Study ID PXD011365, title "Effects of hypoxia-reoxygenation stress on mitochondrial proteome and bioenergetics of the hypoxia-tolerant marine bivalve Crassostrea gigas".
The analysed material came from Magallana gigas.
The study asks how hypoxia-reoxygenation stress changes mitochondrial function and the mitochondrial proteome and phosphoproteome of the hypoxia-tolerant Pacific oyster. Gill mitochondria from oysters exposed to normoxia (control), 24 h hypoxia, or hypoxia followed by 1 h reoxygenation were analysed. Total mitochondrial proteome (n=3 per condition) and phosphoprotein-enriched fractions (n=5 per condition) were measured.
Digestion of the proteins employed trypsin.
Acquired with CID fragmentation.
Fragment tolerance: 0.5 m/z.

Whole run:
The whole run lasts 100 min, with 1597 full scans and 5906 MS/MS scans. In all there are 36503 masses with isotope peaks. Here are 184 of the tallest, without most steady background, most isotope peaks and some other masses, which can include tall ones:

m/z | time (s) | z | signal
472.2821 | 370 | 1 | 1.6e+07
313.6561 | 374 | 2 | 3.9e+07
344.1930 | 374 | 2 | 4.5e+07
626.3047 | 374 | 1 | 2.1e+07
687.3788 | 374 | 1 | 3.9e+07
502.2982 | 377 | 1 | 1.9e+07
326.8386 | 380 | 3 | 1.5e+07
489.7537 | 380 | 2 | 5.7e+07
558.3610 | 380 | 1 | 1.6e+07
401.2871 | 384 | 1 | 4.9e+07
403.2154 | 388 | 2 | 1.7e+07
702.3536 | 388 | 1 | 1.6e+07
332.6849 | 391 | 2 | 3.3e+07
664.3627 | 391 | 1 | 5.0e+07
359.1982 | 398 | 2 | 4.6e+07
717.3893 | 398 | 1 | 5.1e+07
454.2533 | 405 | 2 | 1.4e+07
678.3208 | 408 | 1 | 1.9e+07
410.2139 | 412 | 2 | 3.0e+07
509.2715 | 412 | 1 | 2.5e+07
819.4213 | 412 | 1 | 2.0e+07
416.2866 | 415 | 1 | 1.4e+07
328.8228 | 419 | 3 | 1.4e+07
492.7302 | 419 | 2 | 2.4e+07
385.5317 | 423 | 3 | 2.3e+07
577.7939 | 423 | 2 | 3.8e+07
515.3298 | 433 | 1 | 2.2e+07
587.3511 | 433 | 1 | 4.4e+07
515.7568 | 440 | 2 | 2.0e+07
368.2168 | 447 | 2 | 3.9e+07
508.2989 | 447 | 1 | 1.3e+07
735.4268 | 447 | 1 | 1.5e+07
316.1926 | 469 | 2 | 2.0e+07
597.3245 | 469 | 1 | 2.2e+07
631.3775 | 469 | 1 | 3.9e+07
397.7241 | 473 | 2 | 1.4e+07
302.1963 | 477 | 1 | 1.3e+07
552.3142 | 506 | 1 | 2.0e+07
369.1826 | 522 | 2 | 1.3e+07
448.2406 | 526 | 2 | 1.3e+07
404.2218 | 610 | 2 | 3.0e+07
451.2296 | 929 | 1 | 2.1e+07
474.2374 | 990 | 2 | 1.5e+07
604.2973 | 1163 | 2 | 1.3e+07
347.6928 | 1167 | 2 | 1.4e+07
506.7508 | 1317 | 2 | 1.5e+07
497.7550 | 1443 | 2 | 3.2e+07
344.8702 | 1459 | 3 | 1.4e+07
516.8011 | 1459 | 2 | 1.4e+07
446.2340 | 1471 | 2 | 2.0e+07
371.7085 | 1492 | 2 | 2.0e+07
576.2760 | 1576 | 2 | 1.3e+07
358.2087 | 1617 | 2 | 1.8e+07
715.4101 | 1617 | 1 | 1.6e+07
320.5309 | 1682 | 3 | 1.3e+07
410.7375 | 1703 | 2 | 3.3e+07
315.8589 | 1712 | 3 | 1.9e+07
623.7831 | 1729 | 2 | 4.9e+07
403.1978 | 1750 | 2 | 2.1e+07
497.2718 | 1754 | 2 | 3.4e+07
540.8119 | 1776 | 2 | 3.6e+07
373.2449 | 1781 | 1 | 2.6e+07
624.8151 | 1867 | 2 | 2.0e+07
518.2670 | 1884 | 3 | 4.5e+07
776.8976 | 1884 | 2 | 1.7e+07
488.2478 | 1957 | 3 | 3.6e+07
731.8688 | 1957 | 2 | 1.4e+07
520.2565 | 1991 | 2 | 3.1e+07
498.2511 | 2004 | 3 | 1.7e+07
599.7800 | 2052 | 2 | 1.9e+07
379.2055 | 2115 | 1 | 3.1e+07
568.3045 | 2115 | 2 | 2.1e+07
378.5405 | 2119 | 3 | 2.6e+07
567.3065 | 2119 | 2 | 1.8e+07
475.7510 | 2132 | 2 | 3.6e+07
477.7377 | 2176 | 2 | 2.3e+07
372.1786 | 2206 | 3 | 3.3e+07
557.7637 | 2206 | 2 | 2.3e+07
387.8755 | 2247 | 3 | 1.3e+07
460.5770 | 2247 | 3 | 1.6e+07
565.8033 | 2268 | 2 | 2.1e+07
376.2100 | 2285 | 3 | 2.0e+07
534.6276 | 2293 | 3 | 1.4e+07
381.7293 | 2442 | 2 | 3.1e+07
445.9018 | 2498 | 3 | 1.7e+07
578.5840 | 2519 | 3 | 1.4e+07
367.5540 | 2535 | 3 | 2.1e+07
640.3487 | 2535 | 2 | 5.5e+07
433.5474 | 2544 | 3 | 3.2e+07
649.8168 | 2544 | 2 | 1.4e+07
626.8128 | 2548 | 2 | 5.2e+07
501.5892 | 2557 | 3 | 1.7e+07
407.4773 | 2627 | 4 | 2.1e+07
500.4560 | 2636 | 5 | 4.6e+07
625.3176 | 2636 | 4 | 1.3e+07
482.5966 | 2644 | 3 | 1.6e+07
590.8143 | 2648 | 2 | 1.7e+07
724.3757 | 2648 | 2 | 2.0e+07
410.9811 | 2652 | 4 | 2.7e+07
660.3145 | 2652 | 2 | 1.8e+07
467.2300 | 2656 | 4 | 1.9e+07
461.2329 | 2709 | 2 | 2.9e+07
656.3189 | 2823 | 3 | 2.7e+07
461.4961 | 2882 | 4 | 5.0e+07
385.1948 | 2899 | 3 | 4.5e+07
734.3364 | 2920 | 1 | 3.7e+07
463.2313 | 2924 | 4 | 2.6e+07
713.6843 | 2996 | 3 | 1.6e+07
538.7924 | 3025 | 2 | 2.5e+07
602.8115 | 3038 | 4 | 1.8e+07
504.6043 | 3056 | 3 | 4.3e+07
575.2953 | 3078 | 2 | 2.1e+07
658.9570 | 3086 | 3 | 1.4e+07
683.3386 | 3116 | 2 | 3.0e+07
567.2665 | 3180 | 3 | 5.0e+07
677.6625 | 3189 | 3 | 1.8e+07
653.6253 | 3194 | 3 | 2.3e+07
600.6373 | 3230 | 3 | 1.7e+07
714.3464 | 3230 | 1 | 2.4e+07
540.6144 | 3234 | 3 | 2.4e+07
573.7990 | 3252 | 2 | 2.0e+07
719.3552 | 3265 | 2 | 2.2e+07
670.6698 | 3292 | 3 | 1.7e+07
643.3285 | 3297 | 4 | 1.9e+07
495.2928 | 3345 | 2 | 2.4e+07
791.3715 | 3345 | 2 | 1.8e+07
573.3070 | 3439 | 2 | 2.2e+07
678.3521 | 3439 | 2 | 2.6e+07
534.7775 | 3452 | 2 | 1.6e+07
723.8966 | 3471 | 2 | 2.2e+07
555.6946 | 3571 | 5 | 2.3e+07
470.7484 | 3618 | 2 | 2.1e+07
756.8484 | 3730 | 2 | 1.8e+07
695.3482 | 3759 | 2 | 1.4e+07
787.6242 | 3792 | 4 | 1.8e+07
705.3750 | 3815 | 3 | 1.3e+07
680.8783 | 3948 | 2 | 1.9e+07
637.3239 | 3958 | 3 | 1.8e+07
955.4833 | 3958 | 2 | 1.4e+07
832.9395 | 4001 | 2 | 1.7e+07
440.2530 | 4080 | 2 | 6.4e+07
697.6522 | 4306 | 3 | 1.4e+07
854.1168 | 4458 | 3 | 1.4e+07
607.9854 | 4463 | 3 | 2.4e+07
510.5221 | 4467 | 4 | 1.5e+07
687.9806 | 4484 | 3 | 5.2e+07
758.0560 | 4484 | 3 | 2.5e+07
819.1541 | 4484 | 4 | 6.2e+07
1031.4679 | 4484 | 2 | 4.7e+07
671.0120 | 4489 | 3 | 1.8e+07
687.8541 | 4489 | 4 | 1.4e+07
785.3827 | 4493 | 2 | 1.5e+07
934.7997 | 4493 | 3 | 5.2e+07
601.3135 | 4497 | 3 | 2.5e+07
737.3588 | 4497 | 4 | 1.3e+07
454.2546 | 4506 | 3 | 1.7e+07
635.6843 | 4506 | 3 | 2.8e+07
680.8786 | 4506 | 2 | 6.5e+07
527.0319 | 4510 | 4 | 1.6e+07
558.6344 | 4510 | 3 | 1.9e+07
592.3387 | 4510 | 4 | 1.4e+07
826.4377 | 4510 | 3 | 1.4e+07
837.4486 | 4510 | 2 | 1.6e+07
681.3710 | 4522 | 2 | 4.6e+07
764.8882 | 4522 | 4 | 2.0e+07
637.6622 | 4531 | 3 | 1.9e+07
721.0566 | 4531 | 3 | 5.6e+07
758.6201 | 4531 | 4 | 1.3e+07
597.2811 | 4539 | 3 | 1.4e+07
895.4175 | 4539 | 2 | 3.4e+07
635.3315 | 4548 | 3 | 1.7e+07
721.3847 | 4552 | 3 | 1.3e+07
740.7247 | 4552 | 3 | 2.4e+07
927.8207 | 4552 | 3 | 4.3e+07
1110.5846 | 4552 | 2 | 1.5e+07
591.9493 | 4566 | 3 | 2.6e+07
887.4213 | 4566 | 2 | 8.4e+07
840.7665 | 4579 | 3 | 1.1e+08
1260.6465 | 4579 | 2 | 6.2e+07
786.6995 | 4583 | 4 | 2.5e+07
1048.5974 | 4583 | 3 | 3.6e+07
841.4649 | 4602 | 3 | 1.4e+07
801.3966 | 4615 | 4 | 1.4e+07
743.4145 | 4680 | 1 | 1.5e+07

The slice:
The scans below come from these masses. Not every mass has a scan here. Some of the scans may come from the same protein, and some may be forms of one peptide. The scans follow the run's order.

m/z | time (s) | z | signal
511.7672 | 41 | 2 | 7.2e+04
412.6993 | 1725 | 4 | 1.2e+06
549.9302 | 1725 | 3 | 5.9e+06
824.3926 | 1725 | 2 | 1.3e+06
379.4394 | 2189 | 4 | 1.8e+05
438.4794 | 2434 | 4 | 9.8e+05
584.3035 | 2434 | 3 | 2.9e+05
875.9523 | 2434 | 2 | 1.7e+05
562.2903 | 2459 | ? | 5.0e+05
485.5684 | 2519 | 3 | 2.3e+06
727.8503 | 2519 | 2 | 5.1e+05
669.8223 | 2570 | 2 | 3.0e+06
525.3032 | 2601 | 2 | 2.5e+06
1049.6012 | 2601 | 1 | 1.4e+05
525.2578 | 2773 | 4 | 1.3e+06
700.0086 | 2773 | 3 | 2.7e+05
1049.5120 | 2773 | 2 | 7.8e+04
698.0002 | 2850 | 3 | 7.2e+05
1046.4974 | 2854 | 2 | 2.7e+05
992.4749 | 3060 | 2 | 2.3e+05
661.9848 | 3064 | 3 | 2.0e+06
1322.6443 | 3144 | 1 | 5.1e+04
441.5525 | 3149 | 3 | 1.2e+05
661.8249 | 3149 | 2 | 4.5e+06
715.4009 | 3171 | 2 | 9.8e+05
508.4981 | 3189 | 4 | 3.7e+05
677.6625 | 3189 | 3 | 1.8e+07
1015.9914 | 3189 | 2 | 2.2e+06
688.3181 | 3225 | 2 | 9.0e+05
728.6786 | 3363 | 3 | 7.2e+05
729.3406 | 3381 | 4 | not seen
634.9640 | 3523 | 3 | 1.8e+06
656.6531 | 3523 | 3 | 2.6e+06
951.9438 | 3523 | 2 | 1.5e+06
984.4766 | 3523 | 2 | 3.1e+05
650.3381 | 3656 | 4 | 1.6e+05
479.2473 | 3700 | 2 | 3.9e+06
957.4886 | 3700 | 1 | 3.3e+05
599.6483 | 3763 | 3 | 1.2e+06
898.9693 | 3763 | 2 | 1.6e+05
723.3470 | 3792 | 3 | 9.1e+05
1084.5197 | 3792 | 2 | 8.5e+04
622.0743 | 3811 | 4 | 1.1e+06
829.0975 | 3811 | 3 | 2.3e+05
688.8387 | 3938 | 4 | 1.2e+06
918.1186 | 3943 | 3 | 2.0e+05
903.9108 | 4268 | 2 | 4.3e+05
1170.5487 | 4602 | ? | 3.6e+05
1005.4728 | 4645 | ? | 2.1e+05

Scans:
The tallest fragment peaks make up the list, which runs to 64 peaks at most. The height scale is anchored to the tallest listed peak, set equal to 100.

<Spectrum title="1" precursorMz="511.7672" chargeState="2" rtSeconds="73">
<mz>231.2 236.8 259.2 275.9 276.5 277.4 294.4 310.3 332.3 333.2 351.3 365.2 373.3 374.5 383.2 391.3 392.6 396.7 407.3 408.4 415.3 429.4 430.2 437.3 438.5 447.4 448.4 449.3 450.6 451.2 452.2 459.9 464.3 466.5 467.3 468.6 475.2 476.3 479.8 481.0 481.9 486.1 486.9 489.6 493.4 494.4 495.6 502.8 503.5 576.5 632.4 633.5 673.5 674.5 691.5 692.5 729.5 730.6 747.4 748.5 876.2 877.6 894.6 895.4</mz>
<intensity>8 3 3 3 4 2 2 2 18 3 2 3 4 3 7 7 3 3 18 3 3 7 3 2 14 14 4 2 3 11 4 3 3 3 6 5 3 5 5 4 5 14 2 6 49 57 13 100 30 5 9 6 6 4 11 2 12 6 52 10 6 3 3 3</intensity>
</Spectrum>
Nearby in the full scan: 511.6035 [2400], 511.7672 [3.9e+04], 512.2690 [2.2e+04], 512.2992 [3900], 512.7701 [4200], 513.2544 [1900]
Fragment annotation: 332.3 -> y3, 447.4 -> y4, 632.4 -> y6, 747.4 -> y7, 438.5 -> y8^2, 391.3 -> b3, 576.5 -> b5, 691.5 -> b6, 729.5 -> y7-H2O, 259.2 -> b2-NH3, 373.3 -> b3-H2O, 502.8 -> prec-H2O^2, 692.5 -> b6 isotope, 730.6 -> y7-H2O isotope
Top candidate: FKDGKDGQK
ID confidence: near certain
Source protein: Short-chain collagen C4 (A0A8W8IHH6, Magallana gigas)

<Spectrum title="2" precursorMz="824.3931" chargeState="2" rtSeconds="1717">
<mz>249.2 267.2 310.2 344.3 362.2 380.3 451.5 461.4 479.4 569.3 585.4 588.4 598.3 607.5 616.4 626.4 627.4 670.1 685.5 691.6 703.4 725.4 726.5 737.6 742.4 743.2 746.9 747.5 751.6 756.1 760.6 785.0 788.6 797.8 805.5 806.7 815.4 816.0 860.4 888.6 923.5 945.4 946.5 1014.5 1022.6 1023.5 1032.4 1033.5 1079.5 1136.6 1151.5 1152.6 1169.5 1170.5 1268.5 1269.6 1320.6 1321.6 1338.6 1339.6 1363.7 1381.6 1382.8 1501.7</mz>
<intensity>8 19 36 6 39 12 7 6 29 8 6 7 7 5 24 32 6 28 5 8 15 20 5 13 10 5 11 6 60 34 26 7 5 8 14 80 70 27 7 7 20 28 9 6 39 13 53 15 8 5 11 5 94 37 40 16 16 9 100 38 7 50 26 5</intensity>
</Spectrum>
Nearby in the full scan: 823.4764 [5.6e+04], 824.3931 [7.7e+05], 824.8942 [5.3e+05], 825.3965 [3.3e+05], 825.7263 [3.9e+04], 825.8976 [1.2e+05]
Fragment annotation: 310.2 -> y2, 569.3 -> y5, 626.4 -> y6, 725.4 -> y7, 888.6 -> y8, 945.4 -> y9, 1032.4 -> y10, 1169.5 -> y11, 585.4 -> y11^2, 1268.5 -> y12, 1381.6 -> y13, 691.6 -> y13^2, 756.1 -> y14^2, 267.2 -> b2, 380.3 -> b3, 479.4 -> b4, 616.4 -> b5, 703.4 -> b6, 760.6 -> b7, 923.5 -> b8, 1022.6 -> b9, 1079.5 -> b10, 1136.6 -> b11, 1338.6 -> b13, 670.1 -> b13^2, 1501.7 -> b14, 751.6 -> b14^2, 1014.5 -> y10-H2O, 1151.5 -> y11-H2O, 1363.7 -> y13-H2O, 746.9 -> y14-H2O^2, 249.2 -> b2-H2O, 362.2 -> b3-H2O, 461.4 -> b4-H2O, 598.3 -> b5-H2O, 685.5 -> b6-H2O, 742.4 -> b7-H2O, 1320.6 -> b13-H2O, 451.5 -> a4, 588.4 -> a5, 815.4 -> prec-H2O^2, 627.4 -> y6 isotope, 726.5 -> y7 isotope, 946.5 -> y9 isotope, 1023.5 -> b9 isotope, 1033.5 -> y10 isotope, 1170.5 -> y11 isotope, 1269.6 -> y12 isotope, 1321.6 -> b13-H2O isotope, 1339.6 -> b13 isotope, 1382.8 -> y13 isotope
Top candidate: HELVHSGYVGGSDYK
ID confidence: near certain
Source protein: Short-chain collagen C4 (A0A8W8IHH6, Magallana gigas)

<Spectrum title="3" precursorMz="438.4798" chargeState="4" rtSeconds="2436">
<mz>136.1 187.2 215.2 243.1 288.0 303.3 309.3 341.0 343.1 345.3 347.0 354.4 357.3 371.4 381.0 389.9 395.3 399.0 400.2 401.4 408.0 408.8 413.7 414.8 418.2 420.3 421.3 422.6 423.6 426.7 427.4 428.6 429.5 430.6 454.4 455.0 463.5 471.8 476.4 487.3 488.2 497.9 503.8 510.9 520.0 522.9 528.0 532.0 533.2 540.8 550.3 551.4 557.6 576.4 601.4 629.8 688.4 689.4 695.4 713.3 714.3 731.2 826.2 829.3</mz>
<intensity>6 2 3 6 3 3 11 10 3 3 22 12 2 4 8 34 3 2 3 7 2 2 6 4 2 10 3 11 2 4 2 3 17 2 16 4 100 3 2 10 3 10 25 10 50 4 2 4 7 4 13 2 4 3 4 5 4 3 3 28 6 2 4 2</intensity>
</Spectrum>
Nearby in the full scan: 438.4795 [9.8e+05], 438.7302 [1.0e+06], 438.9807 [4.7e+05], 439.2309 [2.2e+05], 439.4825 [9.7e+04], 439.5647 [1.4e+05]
Fragment annotation: 354.4 -> y6^2, 389.9 -> y7^2, 463.5 -> y8^2, 309.3 -> y8^3, 520.0 -> y9^2, 347.0 -> y9^3, 601.4 -> y10^2, 420.3 -> y11^3, 503.8 -> y13^3, 243.1 -> b2, 550.3 -> b5, 713.3 -> b6, 826.2 -> b7, 487.3 -> b8^2, 695.4 -> b6-H2O, 215.2 -> a2, 136.1 -> immonium Y, 714.3 -> b6 isotope
Top candidate: LEYSGYLM[Oxidation]AGRPIHK
ID confidence: near certain
Source protein: Short-chain collagen C4 (A0A8W8IHH6, Magallana gigas)

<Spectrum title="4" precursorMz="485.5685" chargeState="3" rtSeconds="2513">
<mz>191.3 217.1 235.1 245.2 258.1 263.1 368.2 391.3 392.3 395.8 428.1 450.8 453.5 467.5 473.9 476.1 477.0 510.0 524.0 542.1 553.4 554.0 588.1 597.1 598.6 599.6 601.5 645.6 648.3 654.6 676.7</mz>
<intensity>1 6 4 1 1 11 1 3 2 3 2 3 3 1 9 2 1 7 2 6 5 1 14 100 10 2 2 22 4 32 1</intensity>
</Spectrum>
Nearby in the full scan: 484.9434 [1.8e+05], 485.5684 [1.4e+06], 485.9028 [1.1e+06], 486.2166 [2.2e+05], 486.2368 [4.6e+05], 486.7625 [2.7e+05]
Fragment annotation: 391.3 -> y3, 395.8 -> y6^2, 453.5 -> y7^2, 510.0 -> y8^2, 553.4 -> y9^2, 597.1 -> y10^2, 654.6 -> y11^2, 263.1 -> b2, 588.1 -> y10-H2O^2, 524.0 -> b9-H2O^2, 235.1 -> a2
Top candidate: FDSSLDRNEPFK
ID confidence: near certain
Source protein: peptidylprolyl isomerase (CGI_10022305, K1R1I0, Magallana gigas)

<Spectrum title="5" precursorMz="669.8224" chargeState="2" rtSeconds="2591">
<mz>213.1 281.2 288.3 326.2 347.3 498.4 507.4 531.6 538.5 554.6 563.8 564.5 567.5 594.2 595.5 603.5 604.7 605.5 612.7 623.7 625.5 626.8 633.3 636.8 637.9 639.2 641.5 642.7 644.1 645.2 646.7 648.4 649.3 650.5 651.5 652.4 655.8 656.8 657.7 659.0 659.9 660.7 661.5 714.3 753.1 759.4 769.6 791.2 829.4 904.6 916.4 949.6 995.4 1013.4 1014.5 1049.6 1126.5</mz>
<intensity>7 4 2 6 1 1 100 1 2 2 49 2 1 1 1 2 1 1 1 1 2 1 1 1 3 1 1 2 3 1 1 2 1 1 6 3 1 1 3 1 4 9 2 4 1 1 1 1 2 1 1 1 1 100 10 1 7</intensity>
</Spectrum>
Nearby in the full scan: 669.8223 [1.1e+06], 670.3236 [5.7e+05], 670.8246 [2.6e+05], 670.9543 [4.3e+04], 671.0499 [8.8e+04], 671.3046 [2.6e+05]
Fragment annotation: 714.3 -> y6, 1013.4 -> y9, 507.4 -> y9^2, 1126.5 -> y10, 563.8 -> y10^2, 213.1 -> b2, 326.2 -> b3, 660.7 -> prec-H2O^2, 1014.5 -> y9 isotope
Top candidate: LVIPSDM[Oxidation]GYGDR
ID confidence: near certain
Source protein: peptidylprolyl isomerase (CGI_10022305, K1R1I0, Magallana gigas)

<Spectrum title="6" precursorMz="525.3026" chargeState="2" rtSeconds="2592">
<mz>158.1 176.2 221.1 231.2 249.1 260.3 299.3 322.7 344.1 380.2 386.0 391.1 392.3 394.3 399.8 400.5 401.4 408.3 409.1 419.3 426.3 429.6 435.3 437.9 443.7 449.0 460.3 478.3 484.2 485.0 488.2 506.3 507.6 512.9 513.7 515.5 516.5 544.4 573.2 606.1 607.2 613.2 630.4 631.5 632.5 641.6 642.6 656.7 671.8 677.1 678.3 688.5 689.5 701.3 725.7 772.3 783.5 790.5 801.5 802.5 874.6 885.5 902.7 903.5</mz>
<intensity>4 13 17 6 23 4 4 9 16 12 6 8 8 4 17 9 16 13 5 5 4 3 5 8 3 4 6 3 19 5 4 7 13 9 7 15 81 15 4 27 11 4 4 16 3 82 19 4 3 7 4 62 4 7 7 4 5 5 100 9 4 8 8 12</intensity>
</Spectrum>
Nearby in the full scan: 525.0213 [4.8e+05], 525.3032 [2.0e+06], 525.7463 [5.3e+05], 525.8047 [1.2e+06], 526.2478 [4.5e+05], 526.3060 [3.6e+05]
Fragment annotation: 260.3 -> y2, 544.4 -> y5, 631.5 -> y6, 688.5 -> y7, 801.5 -> y8, 249.1 -> b2, 419.3 -> b4, 506.3 -> b5, 790.5 -> b8, 903.5 -> b9, 783.5 -> y8-H2O, 231.2 -> b2-H2O, 344.1 -> b3-H2O, 488.2 -> b5-H2O, 221.1 -> a2, 478.3 -> a5, 401.4 -> y8^2 or b4-H2O, 885.5 -> b9-H2O or y9-NH3, 516.5 -> prec-H2O^2, 632.5 -> y6 isotope, 689.5 -> y7 isotope, 802.5 -> y8 isotope
Top candidate: FTLGSGQVIK
ID confidence: near certain
Source protein: peptidylprolyl isomerase (CGI_10022305, K1R1I0, Magallana gigas)

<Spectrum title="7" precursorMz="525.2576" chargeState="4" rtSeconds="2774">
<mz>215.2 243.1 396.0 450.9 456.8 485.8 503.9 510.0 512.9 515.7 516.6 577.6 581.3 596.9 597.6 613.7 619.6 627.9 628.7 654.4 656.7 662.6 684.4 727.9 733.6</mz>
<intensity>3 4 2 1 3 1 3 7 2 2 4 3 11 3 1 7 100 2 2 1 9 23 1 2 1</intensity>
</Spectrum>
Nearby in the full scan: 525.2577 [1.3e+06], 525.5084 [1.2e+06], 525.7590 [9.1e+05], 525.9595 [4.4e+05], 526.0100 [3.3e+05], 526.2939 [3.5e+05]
Fragment annotation: 510.0 -> y8^2, 596.9 -> y10^2, 581.3 -> y15^3, 619.6 -> y16^3, 662.6 -> y17^3, 243.1 -> b2, 215.2 -> a2, 656.7 -> y17-H2O^3 or y17-NH3^3
Top candidate: LEDGTKFDSSLDRNEPFK
ID confidence: near certain
Source protein: peptidylprolyl isomerase (CGI_10022305, K1R1I0, Magallana gigas)

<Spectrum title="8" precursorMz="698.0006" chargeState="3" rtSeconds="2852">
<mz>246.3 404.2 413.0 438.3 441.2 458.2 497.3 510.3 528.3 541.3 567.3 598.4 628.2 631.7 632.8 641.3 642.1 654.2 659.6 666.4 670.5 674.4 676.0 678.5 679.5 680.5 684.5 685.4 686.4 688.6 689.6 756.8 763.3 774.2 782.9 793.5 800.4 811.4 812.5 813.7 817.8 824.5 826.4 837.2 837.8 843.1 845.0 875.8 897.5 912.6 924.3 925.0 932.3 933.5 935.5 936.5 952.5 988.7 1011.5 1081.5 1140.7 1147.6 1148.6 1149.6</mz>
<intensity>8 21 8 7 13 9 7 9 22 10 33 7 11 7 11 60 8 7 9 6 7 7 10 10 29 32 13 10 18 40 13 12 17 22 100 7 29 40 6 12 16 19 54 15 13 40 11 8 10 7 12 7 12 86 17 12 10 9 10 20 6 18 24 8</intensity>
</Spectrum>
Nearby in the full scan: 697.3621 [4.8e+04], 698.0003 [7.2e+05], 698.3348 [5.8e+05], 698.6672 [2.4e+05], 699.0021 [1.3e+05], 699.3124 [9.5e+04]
Fragment annotation: 404.2 -> y3, 567.3 -> y4, 824.5 -> y6, 952.5 -> y7, 1081.5 -> y8, 541.3 -> y8^2, 641.3 -> y10^2, 782.9 -> y13^2, 826.4 -> y14^2, 875.8 -> y15^2, 933.5 -> y16^2, 441.2 -> b4, 528.3 -> b5, 811.4 -> b8, 912.6 -> b9, 1011.5 -> b10, 1140.7 -> b11, 763.3 -> b14^2, 845.0 -> b15^2, 510.3 -> b5-H2O, 793.5 -> b8-H2O, 497.3 -> b10-H2O^2, 812.5 -> b8 isotope
Top candidate: IIDVSPGETVEQQEYNDR
ID confidence: near certain
Source protein: Ragulator complex protein LAMTOR1 (A0A8W8LCN1, Magallana gigas)

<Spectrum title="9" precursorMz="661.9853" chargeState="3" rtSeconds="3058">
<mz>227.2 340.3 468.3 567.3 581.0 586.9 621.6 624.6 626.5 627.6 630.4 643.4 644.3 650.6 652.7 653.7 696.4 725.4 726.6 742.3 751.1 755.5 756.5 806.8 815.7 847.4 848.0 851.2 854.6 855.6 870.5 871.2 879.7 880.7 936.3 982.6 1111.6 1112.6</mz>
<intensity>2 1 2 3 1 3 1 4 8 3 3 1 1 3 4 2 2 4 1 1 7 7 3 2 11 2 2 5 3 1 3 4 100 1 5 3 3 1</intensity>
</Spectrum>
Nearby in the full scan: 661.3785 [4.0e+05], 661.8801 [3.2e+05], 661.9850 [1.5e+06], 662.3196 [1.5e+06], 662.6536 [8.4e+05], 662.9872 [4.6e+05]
Fragment annotation: 725.4 -> y5, 751.1 -> y11^2, 815.7 -> y12^2, 851.2 -> y13^2, 879.7 -> y14^2, 586.9 -> y14^3, 936.3 -> y15^2, 624.6 -> y15^3, 227.2 -> b2, 630.4 -> b11^2, 870.5 -> y14-H2O^2, 726.6 -> y5 isotope
Top candidate: LLGAEYQM[Oxidation]HTVSNYWR
ID confidence: very likely
Source protein: Short-chain collagen C4 (A0A8W8IHH6, Magallana gigas)

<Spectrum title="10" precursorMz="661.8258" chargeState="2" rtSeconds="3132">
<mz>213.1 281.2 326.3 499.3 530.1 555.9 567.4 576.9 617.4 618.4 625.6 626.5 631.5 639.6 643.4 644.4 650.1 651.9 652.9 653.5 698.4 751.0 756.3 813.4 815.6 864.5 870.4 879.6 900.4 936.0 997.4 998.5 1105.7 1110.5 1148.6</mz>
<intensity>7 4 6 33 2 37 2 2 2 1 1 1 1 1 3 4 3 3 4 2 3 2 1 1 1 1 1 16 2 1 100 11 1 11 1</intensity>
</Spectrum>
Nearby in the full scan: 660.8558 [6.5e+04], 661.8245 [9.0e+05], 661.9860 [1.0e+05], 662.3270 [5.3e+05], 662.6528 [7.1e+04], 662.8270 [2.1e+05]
Compared with scan 5, this peptide measures about 15.99 Da lighter. The peaks in common include scan 5's b2 and b3. Shifted by that mass, divided by the ion's charge: scan 5's y6 to 698.4, y9 to 997.4, y9^2 to 499.3, y10 to 1110.5, y10^2 to 555.9.
Fragment annotation: 698.4 -> y6, 997.4 -> y9, 499.3 -> y9^2, 1110.5 -> y10, 555.9 -> y10^2, 213.1 -> b2, 326.3 -> b3, 1148.6 -> b11, 652.9 -> prec-H2O^2, 998.5 -> y9 isotope
Top candidate: LVIPSDMGYGDR
ID confidence: near certain
Source protein: peptidylprolyl isomerase (CGI_10022305, K1R1I0, Magallana gigas)

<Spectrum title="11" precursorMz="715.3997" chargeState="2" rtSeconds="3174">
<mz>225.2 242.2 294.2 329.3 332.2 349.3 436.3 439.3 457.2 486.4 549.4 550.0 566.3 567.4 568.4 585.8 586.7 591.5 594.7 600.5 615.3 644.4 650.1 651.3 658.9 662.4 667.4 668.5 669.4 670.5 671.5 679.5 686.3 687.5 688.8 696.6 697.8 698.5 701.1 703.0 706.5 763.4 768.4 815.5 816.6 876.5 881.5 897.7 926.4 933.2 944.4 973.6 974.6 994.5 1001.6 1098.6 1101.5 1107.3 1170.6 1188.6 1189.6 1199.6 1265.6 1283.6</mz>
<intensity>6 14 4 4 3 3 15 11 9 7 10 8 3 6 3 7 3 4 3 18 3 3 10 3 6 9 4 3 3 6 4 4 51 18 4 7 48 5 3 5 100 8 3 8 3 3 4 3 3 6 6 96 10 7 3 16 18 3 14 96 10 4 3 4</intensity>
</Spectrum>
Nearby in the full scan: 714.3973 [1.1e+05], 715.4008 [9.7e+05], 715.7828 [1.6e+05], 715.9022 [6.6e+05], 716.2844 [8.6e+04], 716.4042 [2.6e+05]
Fragment annotation: 349.3 -> y3, 436.3 -> y4, 549.4 -> y5, 662.4 -> y6, 763.4 -> y7, 876.5 -> y8, 973.6 -> y9, 1101.5 -> y10, 1188.6 -> y11, 658.9 -> y12^2, 242.2 -> b2, 329.3 -> b3, 457.2 -> b4, 667.4 -> b6, 768.4 -> b7, 881.5 -> b8, 994.5 -> b9, 1283.6 -> b12, 644.4 -> y6-H2O, 1170.6 -> y11-H2O, 225.2 -> b2-NH3, 439.3 -> b4-H2O, 1265.6 -> b12-H2O, 706.5 -> prec-H2O^2, 974.6 -> y9 isotope, 1189.6 -> y11 isotope
Top candidate: LQSQPLTLLSSDK
ID confidence: near certain
Source protein: UspA domain-containing protein (A0A8W8HMW1, Magallana gigas)

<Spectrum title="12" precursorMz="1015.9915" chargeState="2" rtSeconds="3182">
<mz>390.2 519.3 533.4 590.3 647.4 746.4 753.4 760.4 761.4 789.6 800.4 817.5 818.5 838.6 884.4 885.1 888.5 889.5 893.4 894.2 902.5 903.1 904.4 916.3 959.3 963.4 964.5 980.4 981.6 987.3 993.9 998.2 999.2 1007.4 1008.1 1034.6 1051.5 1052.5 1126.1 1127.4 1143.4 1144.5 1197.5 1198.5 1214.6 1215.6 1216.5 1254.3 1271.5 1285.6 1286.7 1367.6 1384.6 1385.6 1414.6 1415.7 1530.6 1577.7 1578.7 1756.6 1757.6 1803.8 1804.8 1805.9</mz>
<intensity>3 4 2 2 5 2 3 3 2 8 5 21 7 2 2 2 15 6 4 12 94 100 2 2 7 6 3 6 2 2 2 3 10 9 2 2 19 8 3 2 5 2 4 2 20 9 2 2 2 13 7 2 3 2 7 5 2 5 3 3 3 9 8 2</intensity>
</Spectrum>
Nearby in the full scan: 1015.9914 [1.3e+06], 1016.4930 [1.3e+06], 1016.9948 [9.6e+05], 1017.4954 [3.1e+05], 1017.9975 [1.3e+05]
Fragment annotation: 647.4 -> y5, 760.4 -> y6, 817.5 -> y7, 888.5 -> y8, 1051.5 -> y9, 1285.6 -> y11, 1414.6 -> y12, 1577.7 -> y13, 789.6 -> y13^2, 1803.8 -> y15, 902.5 -> y15^2, 959.3 -> y16^2, 746.4 -> b6, 980.4 -> b8, 1143.4 -> b9, 1384.6 -> b12, 1756.6 -> b15, 893.4 -> y15-H2O^2, 963.4 -> b8-NH3, 1197.5 -> b10-NH3, 1367.6 -> b12-NH3, 1214.6 -> y10 or b10, 761.4 -> y6 isotope, 818.5 -> y7 isotope, 889.5 -> y8 isotope, 964.5 -> b8-NH3 isotope, 981.6 -> b8 isotope, 1052.5 -> y9 isotope, 1144.5 -> b9 isotope, 1198.5 -> b10-NH3 isotope, 1286.7 -> y11 isotope, 1385.6 -> b12 isotope, 1415.7 -> y12 isotope, 1578.7 -> y13 isotope, 1757.6 -> b15 isotope, 1804.8 -> y15 isotope
Top candidate: NLPEYEAYYAGLNEEKK
ID confidence: near certain
Source protein: Cytochrome b-c1 complex subunit 8 (A0A8W8MVG7, Magallana gigas)

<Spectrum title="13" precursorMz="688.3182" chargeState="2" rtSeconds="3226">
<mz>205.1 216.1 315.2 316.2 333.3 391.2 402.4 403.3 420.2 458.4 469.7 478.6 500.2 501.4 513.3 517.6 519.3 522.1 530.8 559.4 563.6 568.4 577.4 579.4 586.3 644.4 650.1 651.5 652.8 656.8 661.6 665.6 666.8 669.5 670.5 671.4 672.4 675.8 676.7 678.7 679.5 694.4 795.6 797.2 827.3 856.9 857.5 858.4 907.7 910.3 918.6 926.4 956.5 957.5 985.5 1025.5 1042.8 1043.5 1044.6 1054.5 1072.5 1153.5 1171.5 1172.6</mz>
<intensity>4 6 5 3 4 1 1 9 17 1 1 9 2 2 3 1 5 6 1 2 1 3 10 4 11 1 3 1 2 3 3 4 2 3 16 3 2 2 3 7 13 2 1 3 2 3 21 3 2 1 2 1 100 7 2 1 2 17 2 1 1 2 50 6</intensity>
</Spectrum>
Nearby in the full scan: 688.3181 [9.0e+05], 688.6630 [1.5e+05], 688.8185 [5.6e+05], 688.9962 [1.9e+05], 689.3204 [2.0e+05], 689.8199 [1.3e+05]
Fragment annotation: 205.1 -> y1, 333.3 -> y2, 420.2 -> y3, 519.3 -> y4, 579.4 -> b5, 857.5 -> b7, 956.5 -> b8, 478.6 -> b8^2, 1043.5 -> b9, 1171.5 -> b10, 586.3 -> b10^2, 315.2 -> y2-H2O, 403.3 -> y3-NH3, 1153.5 -> b10-H2O, 577.4 -> b10-H2O^2, 679.5 -> prec-H2O^2, 858.4 -> b7 isotope, 957.5 -> b8 isotope, 1044.6 -> b9 isotope, 1172.6 -> b10 isotope
Top candidate: RFSSTDYVSQW
ID confidence: near certain
Source protein: Peptidase M12B domain-containing protein (A0A8W8KXZ7, Magallana gigas)

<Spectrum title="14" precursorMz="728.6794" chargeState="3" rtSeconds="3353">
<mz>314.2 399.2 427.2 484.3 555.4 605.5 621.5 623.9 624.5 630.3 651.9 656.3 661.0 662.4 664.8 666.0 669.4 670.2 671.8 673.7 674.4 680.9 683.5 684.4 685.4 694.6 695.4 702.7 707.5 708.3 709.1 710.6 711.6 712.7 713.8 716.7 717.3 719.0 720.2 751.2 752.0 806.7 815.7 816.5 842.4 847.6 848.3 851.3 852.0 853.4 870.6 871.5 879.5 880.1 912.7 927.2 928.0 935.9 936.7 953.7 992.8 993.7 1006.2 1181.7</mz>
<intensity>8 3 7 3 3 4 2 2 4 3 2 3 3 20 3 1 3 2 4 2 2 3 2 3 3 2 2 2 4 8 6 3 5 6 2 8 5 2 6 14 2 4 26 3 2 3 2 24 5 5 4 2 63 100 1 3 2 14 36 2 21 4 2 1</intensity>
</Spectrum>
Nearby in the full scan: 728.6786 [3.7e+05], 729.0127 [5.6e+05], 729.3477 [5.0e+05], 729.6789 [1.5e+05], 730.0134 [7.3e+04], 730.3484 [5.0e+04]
Compared with scan 9, the neutral mass is about 200.08 Da heavier. The peaks in common include scan 9's y11^2, y12^2, y13^2, y14^2 and y15^2. Shifted by that mass: that scan's b2 to 427.2 (b4 here).
Fragment annotation: 605.5 -> y9^2, 669.4 -> y10^2, 751.2 -> y11^2, 815.7 -> y12^2, 851.3 -> y13^2, 879.5 -> y14^2, 935.9 -> y15^2, 992.8 -> y16^2, 662.4 -> y16^3, 314.2 -> b3, 427.2 -> b4, 484.3 -> b5, 555.4 -> b6, 684.4 -> b7, 847.6 -> b8, 630.3 -> b11^2, 680.9 -> b12^2, 708.3 -> y5-NH3
Top candidate: AELLGAEYQM[Oxidation]HTVSNYWR
ID confidence: near certain
Source protein: Short-chain collagen C4 (A0A8W8IHH6, Magallana gigas)

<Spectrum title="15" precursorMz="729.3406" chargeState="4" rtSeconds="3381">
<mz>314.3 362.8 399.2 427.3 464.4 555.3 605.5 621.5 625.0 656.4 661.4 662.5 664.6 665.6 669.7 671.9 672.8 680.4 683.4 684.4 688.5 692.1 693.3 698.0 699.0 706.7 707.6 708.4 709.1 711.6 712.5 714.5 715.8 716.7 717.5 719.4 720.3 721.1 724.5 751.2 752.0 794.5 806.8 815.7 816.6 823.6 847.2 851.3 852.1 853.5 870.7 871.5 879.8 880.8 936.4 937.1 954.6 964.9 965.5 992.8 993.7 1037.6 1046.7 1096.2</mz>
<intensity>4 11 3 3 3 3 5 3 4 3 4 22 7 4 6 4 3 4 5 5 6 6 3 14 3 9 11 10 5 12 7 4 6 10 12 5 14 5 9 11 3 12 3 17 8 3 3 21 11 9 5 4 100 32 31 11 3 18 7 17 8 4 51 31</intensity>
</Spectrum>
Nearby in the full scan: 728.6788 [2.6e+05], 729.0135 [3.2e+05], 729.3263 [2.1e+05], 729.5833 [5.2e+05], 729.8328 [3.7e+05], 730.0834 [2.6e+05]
Fragment annotation: 815.7 -> y12^2, 851.3 -> y13^2, 879.8 -> y14^2, 936.4 -> y15^2, 992.8 -> y16^2, 662.5 -> y16^3, 706.7 -> b14^2, 698.0 -> b14-H2O^2
Top candidate: DGKDGQKAELLGAEYQM[Oxidation]HTVSN[Deamidated]YWR as its M+1 isotope
ID confidence: toss-up
Other candidates: DGKDGQKAELLGAEYQ[Deamidated]M[Oxidation]HTVSNYWR as its M+1 isotope [long shot]
Source protein: Short-chain collagen C4 (A0A8W8IHH6, Magallana gigas), if the peptide is right

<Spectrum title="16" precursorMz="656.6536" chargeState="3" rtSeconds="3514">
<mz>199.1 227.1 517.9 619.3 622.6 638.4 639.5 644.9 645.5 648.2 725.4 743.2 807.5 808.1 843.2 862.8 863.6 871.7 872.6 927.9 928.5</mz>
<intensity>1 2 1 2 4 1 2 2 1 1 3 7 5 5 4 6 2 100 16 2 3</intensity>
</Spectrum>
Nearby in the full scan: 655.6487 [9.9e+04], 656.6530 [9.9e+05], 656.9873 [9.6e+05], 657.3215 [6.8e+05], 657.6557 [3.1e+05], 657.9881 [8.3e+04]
Compared with scan 9, this peptide measures about 16.00 Da lighter. Recurring here: scan 9's y5. Moved by the same mass, divided by the ion's charge: scan 9's b11^2 to 622.6, y11^2 to 743.2, y13^2 to 843.2, y14^2 to 871.7.
Fragment annotation: 638.4 -> y4, 725.4 -> y5, 743.2 -> y11^2, 843.2 -> y13^2, 871.7 -> y14^2, 622.6 -> b11^2
Top candidate: LLGAEYQMHTVSNYWR
ID confidence: very likely
Source protein: Short-chain collagen C4 (A0A8W8IHH6, Magallana gigas)

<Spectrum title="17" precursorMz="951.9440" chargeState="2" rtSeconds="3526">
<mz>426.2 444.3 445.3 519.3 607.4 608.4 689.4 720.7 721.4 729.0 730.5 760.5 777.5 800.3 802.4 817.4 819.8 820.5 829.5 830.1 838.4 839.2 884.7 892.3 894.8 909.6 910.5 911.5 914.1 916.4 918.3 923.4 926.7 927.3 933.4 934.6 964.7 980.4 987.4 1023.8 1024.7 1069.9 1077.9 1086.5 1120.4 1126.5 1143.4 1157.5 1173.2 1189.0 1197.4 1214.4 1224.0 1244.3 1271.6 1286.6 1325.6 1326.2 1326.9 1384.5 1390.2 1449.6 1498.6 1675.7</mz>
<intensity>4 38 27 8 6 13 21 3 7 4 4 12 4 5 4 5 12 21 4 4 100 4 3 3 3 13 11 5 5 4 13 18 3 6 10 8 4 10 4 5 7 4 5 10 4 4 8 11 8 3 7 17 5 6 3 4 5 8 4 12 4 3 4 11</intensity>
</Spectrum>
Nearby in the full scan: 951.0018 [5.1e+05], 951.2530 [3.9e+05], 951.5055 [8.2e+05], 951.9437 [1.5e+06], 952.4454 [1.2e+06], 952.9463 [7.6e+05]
Against scan 12, this peptide measures about 128.10 Da lighter. The peaks in common include scan 12's b8, b9 and b12. Moved by the same mass: that scan's y5 to 519.3 (y4 here), y7 to 689.4 (y6 here), y8 to 760.5 (y7 here), y9 to 923.4 (y8 here), y11 to 1157.5 (y10 here).
Fragment annotation: 519.3 -> y4, 689.4 -> y6, 760.5 -> y7, 923.4 -> y8, 1086.5 -> y9, 1157.5 -> y10, 1286.6 -> y11, 1449.6 -> y12, 1675.7 -> y14, 838.4 -> y14^2, 894.8 -> y15^2, 817.4 -> b7, 980.4 -> b8, 1143.4 -> b9, 1214.4 -> b10, 1271.6 -> b11, 1384.5 -> b12, 1498.6 -> b13, 800.3 -> b7-NH3, 1126.5 -> b9-NH3, 1197.4 -> b10-NH3, 426.2 -> a4
Top candidate: NLPEYEAYYAGLNEEK
ID confidence: near certain
Source protein: Cytochrome b-c1 complex subunit 8 (A0A8W8MVG7, Magallana gigas)

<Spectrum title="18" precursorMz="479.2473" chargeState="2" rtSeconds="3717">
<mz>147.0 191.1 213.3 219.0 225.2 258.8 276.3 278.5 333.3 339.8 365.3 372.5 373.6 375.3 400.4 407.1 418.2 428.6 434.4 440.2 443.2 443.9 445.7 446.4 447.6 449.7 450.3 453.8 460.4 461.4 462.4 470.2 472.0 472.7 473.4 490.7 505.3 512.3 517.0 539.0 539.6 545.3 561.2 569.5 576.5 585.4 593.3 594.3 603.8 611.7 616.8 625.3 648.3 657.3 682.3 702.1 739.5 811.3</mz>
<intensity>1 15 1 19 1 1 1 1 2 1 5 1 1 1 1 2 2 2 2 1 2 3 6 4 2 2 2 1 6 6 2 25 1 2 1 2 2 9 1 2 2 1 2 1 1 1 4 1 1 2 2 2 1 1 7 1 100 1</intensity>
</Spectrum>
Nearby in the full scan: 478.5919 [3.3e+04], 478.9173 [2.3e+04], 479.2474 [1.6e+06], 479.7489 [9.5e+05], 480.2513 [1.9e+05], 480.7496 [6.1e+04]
Fragment annotation: 365.3 -> y3, 512.3 -> y4, 625.3 -> y5, 682.3 -> y6, 739.5 -> y7, 443.9 -> y8^2, 219.0 -> b2, 593.3 -> b6, 191.1 -> a2, 418.2 -> a5, 470.2 -> prec-H2O^2, 594.3 -> b6 isotope
Top candidate: AFGGLFSMK
ID confidence: near certain
Source protein: Cytochrome b-c1 complex subunit 8 (A0A8W8MVG7, Magallana gigas)

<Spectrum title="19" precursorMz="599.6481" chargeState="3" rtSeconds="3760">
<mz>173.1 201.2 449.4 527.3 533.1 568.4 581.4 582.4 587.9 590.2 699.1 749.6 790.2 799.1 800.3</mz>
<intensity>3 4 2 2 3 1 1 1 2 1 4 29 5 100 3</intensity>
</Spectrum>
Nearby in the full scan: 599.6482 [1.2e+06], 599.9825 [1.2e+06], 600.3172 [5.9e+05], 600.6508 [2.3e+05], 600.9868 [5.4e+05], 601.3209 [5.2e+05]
Fragment annotation: 699.1 -> y12^2, 749.6 -> y13^2, 799.1 -> y14^2, 533.1 -> y14^3, 201.2 -> b2, 790.2 -> y14-H2O^2, 173.1 -> a2
Top candidate: SLVTNFLDSEETSVKK
ID confidence: very likely
Source protein: UspA domain-containing protein (A0A8W8HMW1, Magallana gigas)

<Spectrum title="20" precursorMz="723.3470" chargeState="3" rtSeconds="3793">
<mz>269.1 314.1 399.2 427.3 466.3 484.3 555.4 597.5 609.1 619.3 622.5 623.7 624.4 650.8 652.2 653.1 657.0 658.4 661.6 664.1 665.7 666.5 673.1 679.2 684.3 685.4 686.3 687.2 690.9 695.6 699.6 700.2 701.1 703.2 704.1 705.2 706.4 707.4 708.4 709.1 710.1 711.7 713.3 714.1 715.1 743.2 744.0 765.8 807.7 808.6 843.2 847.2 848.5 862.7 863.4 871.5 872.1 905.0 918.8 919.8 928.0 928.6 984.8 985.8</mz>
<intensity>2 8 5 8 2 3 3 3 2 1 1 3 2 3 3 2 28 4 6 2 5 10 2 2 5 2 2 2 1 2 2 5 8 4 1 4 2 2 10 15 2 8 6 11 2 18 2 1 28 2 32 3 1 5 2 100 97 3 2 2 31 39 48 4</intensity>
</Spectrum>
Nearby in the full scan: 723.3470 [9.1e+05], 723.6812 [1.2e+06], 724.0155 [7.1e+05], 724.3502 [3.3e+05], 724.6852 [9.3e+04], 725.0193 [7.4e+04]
Compared with scan 14, this peptide measures about 16.00 Da lighter. Recurring here: that scan's b3, b4, b5, b6 and b7. Moved by the same mass, divided by the ion's charge: that scan's b12^2 to 673.1, y9^2 to 597.5, y10^2 to 661.6, y11^2 to 743.2, y12^2 to 807.7.
Fragment annotation: 597.5 -> y9^2, 661.6 -> y10^2, 743.2 -> y11^2, 807.7 -> y12^2, 843.2 -> y13^2, 871.5 -> y14^2, 928.0 -> y15^2, 984.8 -> y16^2, 657.0 -> y16^3, 314.1 -> b3, 427.3 -> b4, 484.3 -> b5, 555.4 -> b6, 684.3 -> b7, 673.1 -> b12^2, 708.4 -> y5-NH3, 666.5 -> b7-H2O, 685.4 -> b7 isotope
Top candidate: AELLGAEYQMHTVSNYWR
ID confidence: near certain
Source protein: Short-chain collagen C4 (A0A8W8IHH6, Magallana gigas)

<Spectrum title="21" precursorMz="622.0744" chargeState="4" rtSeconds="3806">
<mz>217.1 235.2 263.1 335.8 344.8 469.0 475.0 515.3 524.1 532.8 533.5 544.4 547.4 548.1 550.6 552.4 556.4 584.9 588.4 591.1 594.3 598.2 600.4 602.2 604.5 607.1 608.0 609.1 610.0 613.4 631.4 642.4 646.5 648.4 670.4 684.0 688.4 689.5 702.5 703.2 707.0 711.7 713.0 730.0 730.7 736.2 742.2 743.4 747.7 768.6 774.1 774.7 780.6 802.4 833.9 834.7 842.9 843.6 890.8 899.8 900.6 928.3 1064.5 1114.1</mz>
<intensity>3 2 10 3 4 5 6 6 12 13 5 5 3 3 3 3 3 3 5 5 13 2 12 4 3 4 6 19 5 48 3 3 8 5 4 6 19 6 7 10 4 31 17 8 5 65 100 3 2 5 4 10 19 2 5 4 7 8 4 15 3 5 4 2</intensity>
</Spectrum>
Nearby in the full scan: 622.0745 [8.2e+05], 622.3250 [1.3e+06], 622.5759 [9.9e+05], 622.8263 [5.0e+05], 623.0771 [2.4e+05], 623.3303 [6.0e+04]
Against scan 6, the neutral mass is about 1435.68 Da heavier. The peaks in common include that scan's y5, y6 and y7.
Fragment annotation: 544.4 -> y5, 631.4 -> y6, 688.4 -> y7, 711.7 -> y13^2, 713.0 -> y19^3, 742.2 -> y20^3, 263.1 -> b2, 1064.5 -> b9, 532.8 -> b9^2, 842.9 -> b14^2, 899.8 -> b15^2, 600.4 -> b15^3, 780.6 -> b21^3, 670.4 -> y7-H2O, 689.5 -> y7 isotope
Top candidate: FDSSLDRNEPFKFTLGSGQVIK
ID confidence: near certain
Source protein: peptidylprolyl isomerase (CGI_10022305, K1R1I0, Magallana gigas)

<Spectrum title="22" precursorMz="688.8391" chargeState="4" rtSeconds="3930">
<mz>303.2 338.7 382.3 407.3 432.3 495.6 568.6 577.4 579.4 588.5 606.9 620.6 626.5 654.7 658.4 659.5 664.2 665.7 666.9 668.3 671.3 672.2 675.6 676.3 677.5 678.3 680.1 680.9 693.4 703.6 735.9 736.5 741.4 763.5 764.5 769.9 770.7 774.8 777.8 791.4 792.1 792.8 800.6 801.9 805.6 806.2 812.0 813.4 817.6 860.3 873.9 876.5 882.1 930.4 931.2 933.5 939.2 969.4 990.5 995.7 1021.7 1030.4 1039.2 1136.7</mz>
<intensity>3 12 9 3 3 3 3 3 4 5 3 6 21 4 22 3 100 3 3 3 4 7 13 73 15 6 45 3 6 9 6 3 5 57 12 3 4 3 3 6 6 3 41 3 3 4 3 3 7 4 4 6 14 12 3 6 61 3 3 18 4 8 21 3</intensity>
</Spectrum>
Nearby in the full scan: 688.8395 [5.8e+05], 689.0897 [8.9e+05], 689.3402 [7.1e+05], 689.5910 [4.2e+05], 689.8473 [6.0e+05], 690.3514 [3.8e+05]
Fragment annotation: 303.2 -> y2, 432.3 -> y3, 579.4 -> y4, 676.3 -> y5, 338.7 -> y5^2, 763.5 -> y6, 382.3 -> y6^2, 876.5 -> y7, 990.5 -> y8, 800.6 -> b14^2, 882.1 -> b15^2, 939.2 -> b16^2, 626.5 -> b16^3, 995.7 -> b17^2, 664.2 -> b17^3, 658.4 -> b5 or y5-H2O, 930.4 -> b16-H2O^2 or b16-NH3^2, 1039.2 -> b18^2 or y18-H2O^2, 677.5 -> y5 isotope, 764.5 -> y6 isotope
Top candidate: QFHNMKPNAVGFVEYNLSPFEQR
ID confidence: near certain
Source protein: Cytochrome b-c1 complex subunit 8 (A0A8W8MVG7, Magallana gigas)

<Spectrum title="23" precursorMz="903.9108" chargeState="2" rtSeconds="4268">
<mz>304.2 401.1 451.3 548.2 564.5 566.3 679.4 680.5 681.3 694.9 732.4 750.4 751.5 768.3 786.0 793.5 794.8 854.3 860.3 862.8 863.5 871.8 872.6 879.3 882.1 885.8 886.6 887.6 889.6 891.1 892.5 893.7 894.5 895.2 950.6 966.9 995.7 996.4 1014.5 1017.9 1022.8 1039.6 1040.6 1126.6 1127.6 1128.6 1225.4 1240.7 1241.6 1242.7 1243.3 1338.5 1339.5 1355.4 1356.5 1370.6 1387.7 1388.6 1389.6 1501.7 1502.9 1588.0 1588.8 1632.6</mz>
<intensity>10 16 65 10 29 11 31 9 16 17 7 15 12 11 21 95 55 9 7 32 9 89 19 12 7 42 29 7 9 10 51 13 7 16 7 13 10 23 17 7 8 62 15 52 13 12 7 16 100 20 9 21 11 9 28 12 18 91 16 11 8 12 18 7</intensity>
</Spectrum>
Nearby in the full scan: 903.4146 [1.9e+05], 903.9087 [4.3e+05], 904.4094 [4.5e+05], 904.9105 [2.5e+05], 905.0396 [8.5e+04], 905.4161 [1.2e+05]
Fragment annotation: 566.3 -> y5, 794.8 -> y7, 1039.6 -> y10, 1501.7 -> y14, 768.3 -> b7, 1241.6 -> b12, 1388.6 -> b13, 750.4 -> b7-H2O, 1370.6 -> b13-H2O, 681.3 -> b6 or y6, 1126.6 -> y11 or b11, 895.2 -> prec-H2O^2, 1040.6 -> y10 isotope, 1242.7 -> b12 isotope, 1389.6 -> b13 isotope, 1502.9 -> y14 isotope
Top candidate: GTFDEMSTSGIDFSSLL
ID confidence: likely
Source protein: Cystic fibrosis transmembrane conductance regulator (A0A8W8IQ92, Magallana gigas), if the peptide is right

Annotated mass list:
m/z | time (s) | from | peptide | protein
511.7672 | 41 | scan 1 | FKDGKDGQK | Short-chain collagen C4 (A0A8W8IHH6)
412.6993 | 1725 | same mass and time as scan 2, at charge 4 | HELVHSGYVGGSDYK | Short-chain collagen C4 (A0A8W8IHH6)
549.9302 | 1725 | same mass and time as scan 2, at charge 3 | HELVHSGYVGGSDYK | Short-chain collagen C4 (A0A8W8IHH6)
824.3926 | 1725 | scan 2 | HELVHSGYVGGSDYK | Short-chain collagen C4 (A0A8W8IHH6)
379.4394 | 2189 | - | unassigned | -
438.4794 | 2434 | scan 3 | LEYSGYLM[Oxidation]AGRPIHK | Short-chain collagen C4 (A0A8W8IHH6)
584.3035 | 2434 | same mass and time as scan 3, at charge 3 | LEYSGYLM[Oxidation]AGRPIHK | Short-chain collagen C4 (A0A8W8IHH6)
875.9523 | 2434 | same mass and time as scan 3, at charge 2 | LEYSGYLM[Oxidation]AGRPIHK | Short-chain collagen C4 (A0A8W8IHH6)
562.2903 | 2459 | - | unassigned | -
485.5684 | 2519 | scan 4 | FDSSLDRNEPFK | peptidylprolyl isomerase (K1R1I0)
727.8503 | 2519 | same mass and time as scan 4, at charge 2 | FDSSLDRNEPFK | peptidylprolyl isomerase (K1R1I0)
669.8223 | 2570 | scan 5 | LVIPSDM[Oxidation]GYGDR | peptidylprolyl isomerase (K1R1I0)
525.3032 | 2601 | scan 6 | FTLGSGQVIK | peptidylprolyl isomerase (K1R1I0)
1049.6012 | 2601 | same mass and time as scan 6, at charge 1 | FTLGSGQVIK | peptidylprolyl isomerase (K1R1I0)
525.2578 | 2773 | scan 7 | LEDGTKFDSSLDRNEPFK | peptidylprolyl isomerase (K1R1I0)
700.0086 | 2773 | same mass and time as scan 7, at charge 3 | LEDGTKFDSSLDRNEPFK | peptidylprolyl isomerase (K1R1I0)
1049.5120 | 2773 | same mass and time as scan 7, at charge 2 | LEDGTKFDSSLDRNEPFK | peptidylprolyl isomerase (K1R1I0)
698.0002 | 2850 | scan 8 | IIDVSPGETVEQQEYNDR | Ragulator complex protein LAMTOR1 (A0A8W8LCN1)
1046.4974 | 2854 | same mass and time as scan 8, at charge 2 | IIDVSPGETVEQQEYNDR | Ragulator complex protein LAMTOR1 (A0A8W8LCN1)
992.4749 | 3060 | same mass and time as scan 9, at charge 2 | LLGAEYQM[Oxidation]HTVSNYWR | Short-chain collagen C4 (A0A8W8IHH6)
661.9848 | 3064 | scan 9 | LLGAEYQM[Oxidation]HTVSNYWR | Short-chain collagen C4 (A0A8W8IHH6)
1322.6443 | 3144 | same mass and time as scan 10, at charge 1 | LVIPSDMGYGDR | peptidylprolyl isomerase (K1R1I0)
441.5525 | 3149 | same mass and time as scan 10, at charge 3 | LVIPSDMGYGDR | peptidylprolyl isomerase (K1R1I0)
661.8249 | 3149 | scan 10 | LVIPSDMGYGDR | peptidylprolyl isomerase (K1R1I0)
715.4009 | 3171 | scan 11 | LQSQPLTLLSSDK | UspA domain-containing protein (A0A8W8HMW1)
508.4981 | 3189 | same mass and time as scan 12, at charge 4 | NLPEYEAYYAGLNEEKK | Cytochrome b-c1 complex subunit 8 (A0A8W8MVG7)
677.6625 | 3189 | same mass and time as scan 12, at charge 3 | NLPEYEAYYAGLNEEKK | Cytochrome b-c1 complex subunit 8 (A0A8W8MVG7)
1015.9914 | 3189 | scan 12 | NLPEYEAYYAGLNEEKK | Cytochrome b-c1 complex subunit 8 (A0A8W8MVG7)
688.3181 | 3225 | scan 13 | RFSSTDYVSQW | Peptidase M12B domain-containing protein (A0A8W8KXZ7)
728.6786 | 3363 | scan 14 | AELLGAEYQM[Oxidation]HTVSNYWR | Short-chain collagen C4 (A0A8W8IHH6)
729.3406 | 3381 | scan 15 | DGKDGQKAELLGAEYQM[Oxidation]HTVSN[Deamidated]YWR as its M+1 isotope (only a guess) | Short-chain collagen C4 (A0A8W8IHH6), if the peptide is right
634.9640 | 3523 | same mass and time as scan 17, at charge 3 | NLPEYEAYYAGLNEEK | Cytochrome b-c1 complex subunit 8 (A0A8W8MVG7)
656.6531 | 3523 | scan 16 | LLGAEYQMHTVSNYWR | Short-chain collagen C4 (A0A8W8IHH6)
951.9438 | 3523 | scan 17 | NLPEYEAYYAGLNEEK | Cytochrome b-c1 complex subunit 8 (A0A8W8MVG7)
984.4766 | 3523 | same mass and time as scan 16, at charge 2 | LLGAEYQMHTVSNYWR | Short-chain collagen C4 (A0A8W8IHH6)
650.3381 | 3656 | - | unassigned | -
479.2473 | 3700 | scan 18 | AFGGLFSMK | Cytochrome b-c1 complex subunit 8 (A0A8W8MVG7)
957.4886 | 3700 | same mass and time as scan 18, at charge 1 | AFGGLFSMK | Cytochrome b-c1 complex subunit 8 (A0A8W8MVG7)
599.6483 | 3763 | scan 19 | SLVTNFLDSEETSVKK | UspA domain-containing protein (A0A8W8HMW1)
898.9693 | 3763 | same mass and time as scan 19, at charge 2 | SLVTNFLDSEETSVKK | UspA domain-containing protein (A0A8W8HMW1)
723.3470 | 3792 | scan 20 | AELLGAEYQMHTVSNYWR | Short-chain collagen C4 (A0A8W8IHH6)
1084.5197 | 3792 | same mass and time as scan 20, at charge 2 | AELLGAEYQMHTVSNYWR | Short-chain collagen C4 (A0A8W8IHH6)
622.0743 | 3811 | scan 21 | FDSSLDRNEPFKFTLGSGQVIK | peptidylprolyl isomerase (K1R1I0)
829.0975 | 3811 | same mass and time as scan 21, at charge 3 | FDSSLDRNEPFKFTLGSGQVIK | peptidylprolyl isomerase (K1R1I0)
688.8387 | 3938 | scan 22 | QFHNMKPNAVGFVEYNLSPFEQR | Cytochrome b-c1 complex subunit 8 (A0A8W8MVG7)
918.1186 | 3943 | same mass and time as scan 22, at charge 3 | QFHNMKPNAVGFVEYNLSPFEQR | Cytochrome b-c1 complex subunit 8 (A0A8W8MVG7)
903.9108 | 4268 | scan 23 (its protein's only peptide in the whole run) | GTFDEMSTSGIDFSSLL (uncertain) | Cystic fibrosis transmembrane conductance regulator (A0A8W8IQ92), if the peptide is right (rests on one peptide)
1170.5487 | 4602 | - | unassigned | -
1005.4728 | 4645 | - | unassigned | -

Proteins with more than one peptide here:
- Scans 1, 2, 3, 9, 14, 16 and 20: 5 peptides of Short-chain collagen C4 (A0A8W8IHH6, Magallana gigas). These scans cover residues 47-61, 81-107 and 142-156 of its 211 residues. Scan 15 may belong here too.
- Scans 4, 5, 6, 7, 10 and 21: 5 peptides of peptidylprolyl isomerase (CGI_10022305, K1R1I0, Magallana gigas). These scans cover residues 63-90 and 107-118 of its 145 residues.
- Scans 11 and 19: 2 peptides of UspA domain-containing protein (A0A8W8HMW1, Magallana gigas). These scans cover residues 46-74 of its 150 residues.
- Scans 12, 17, 18 and 22: 4 peptides of Cytochrome b-c1 complex subunit 8 (A0A8W8MVG7, Magallana gigas). These scans cover residues 17-48 and 89-105 of its 105 residues.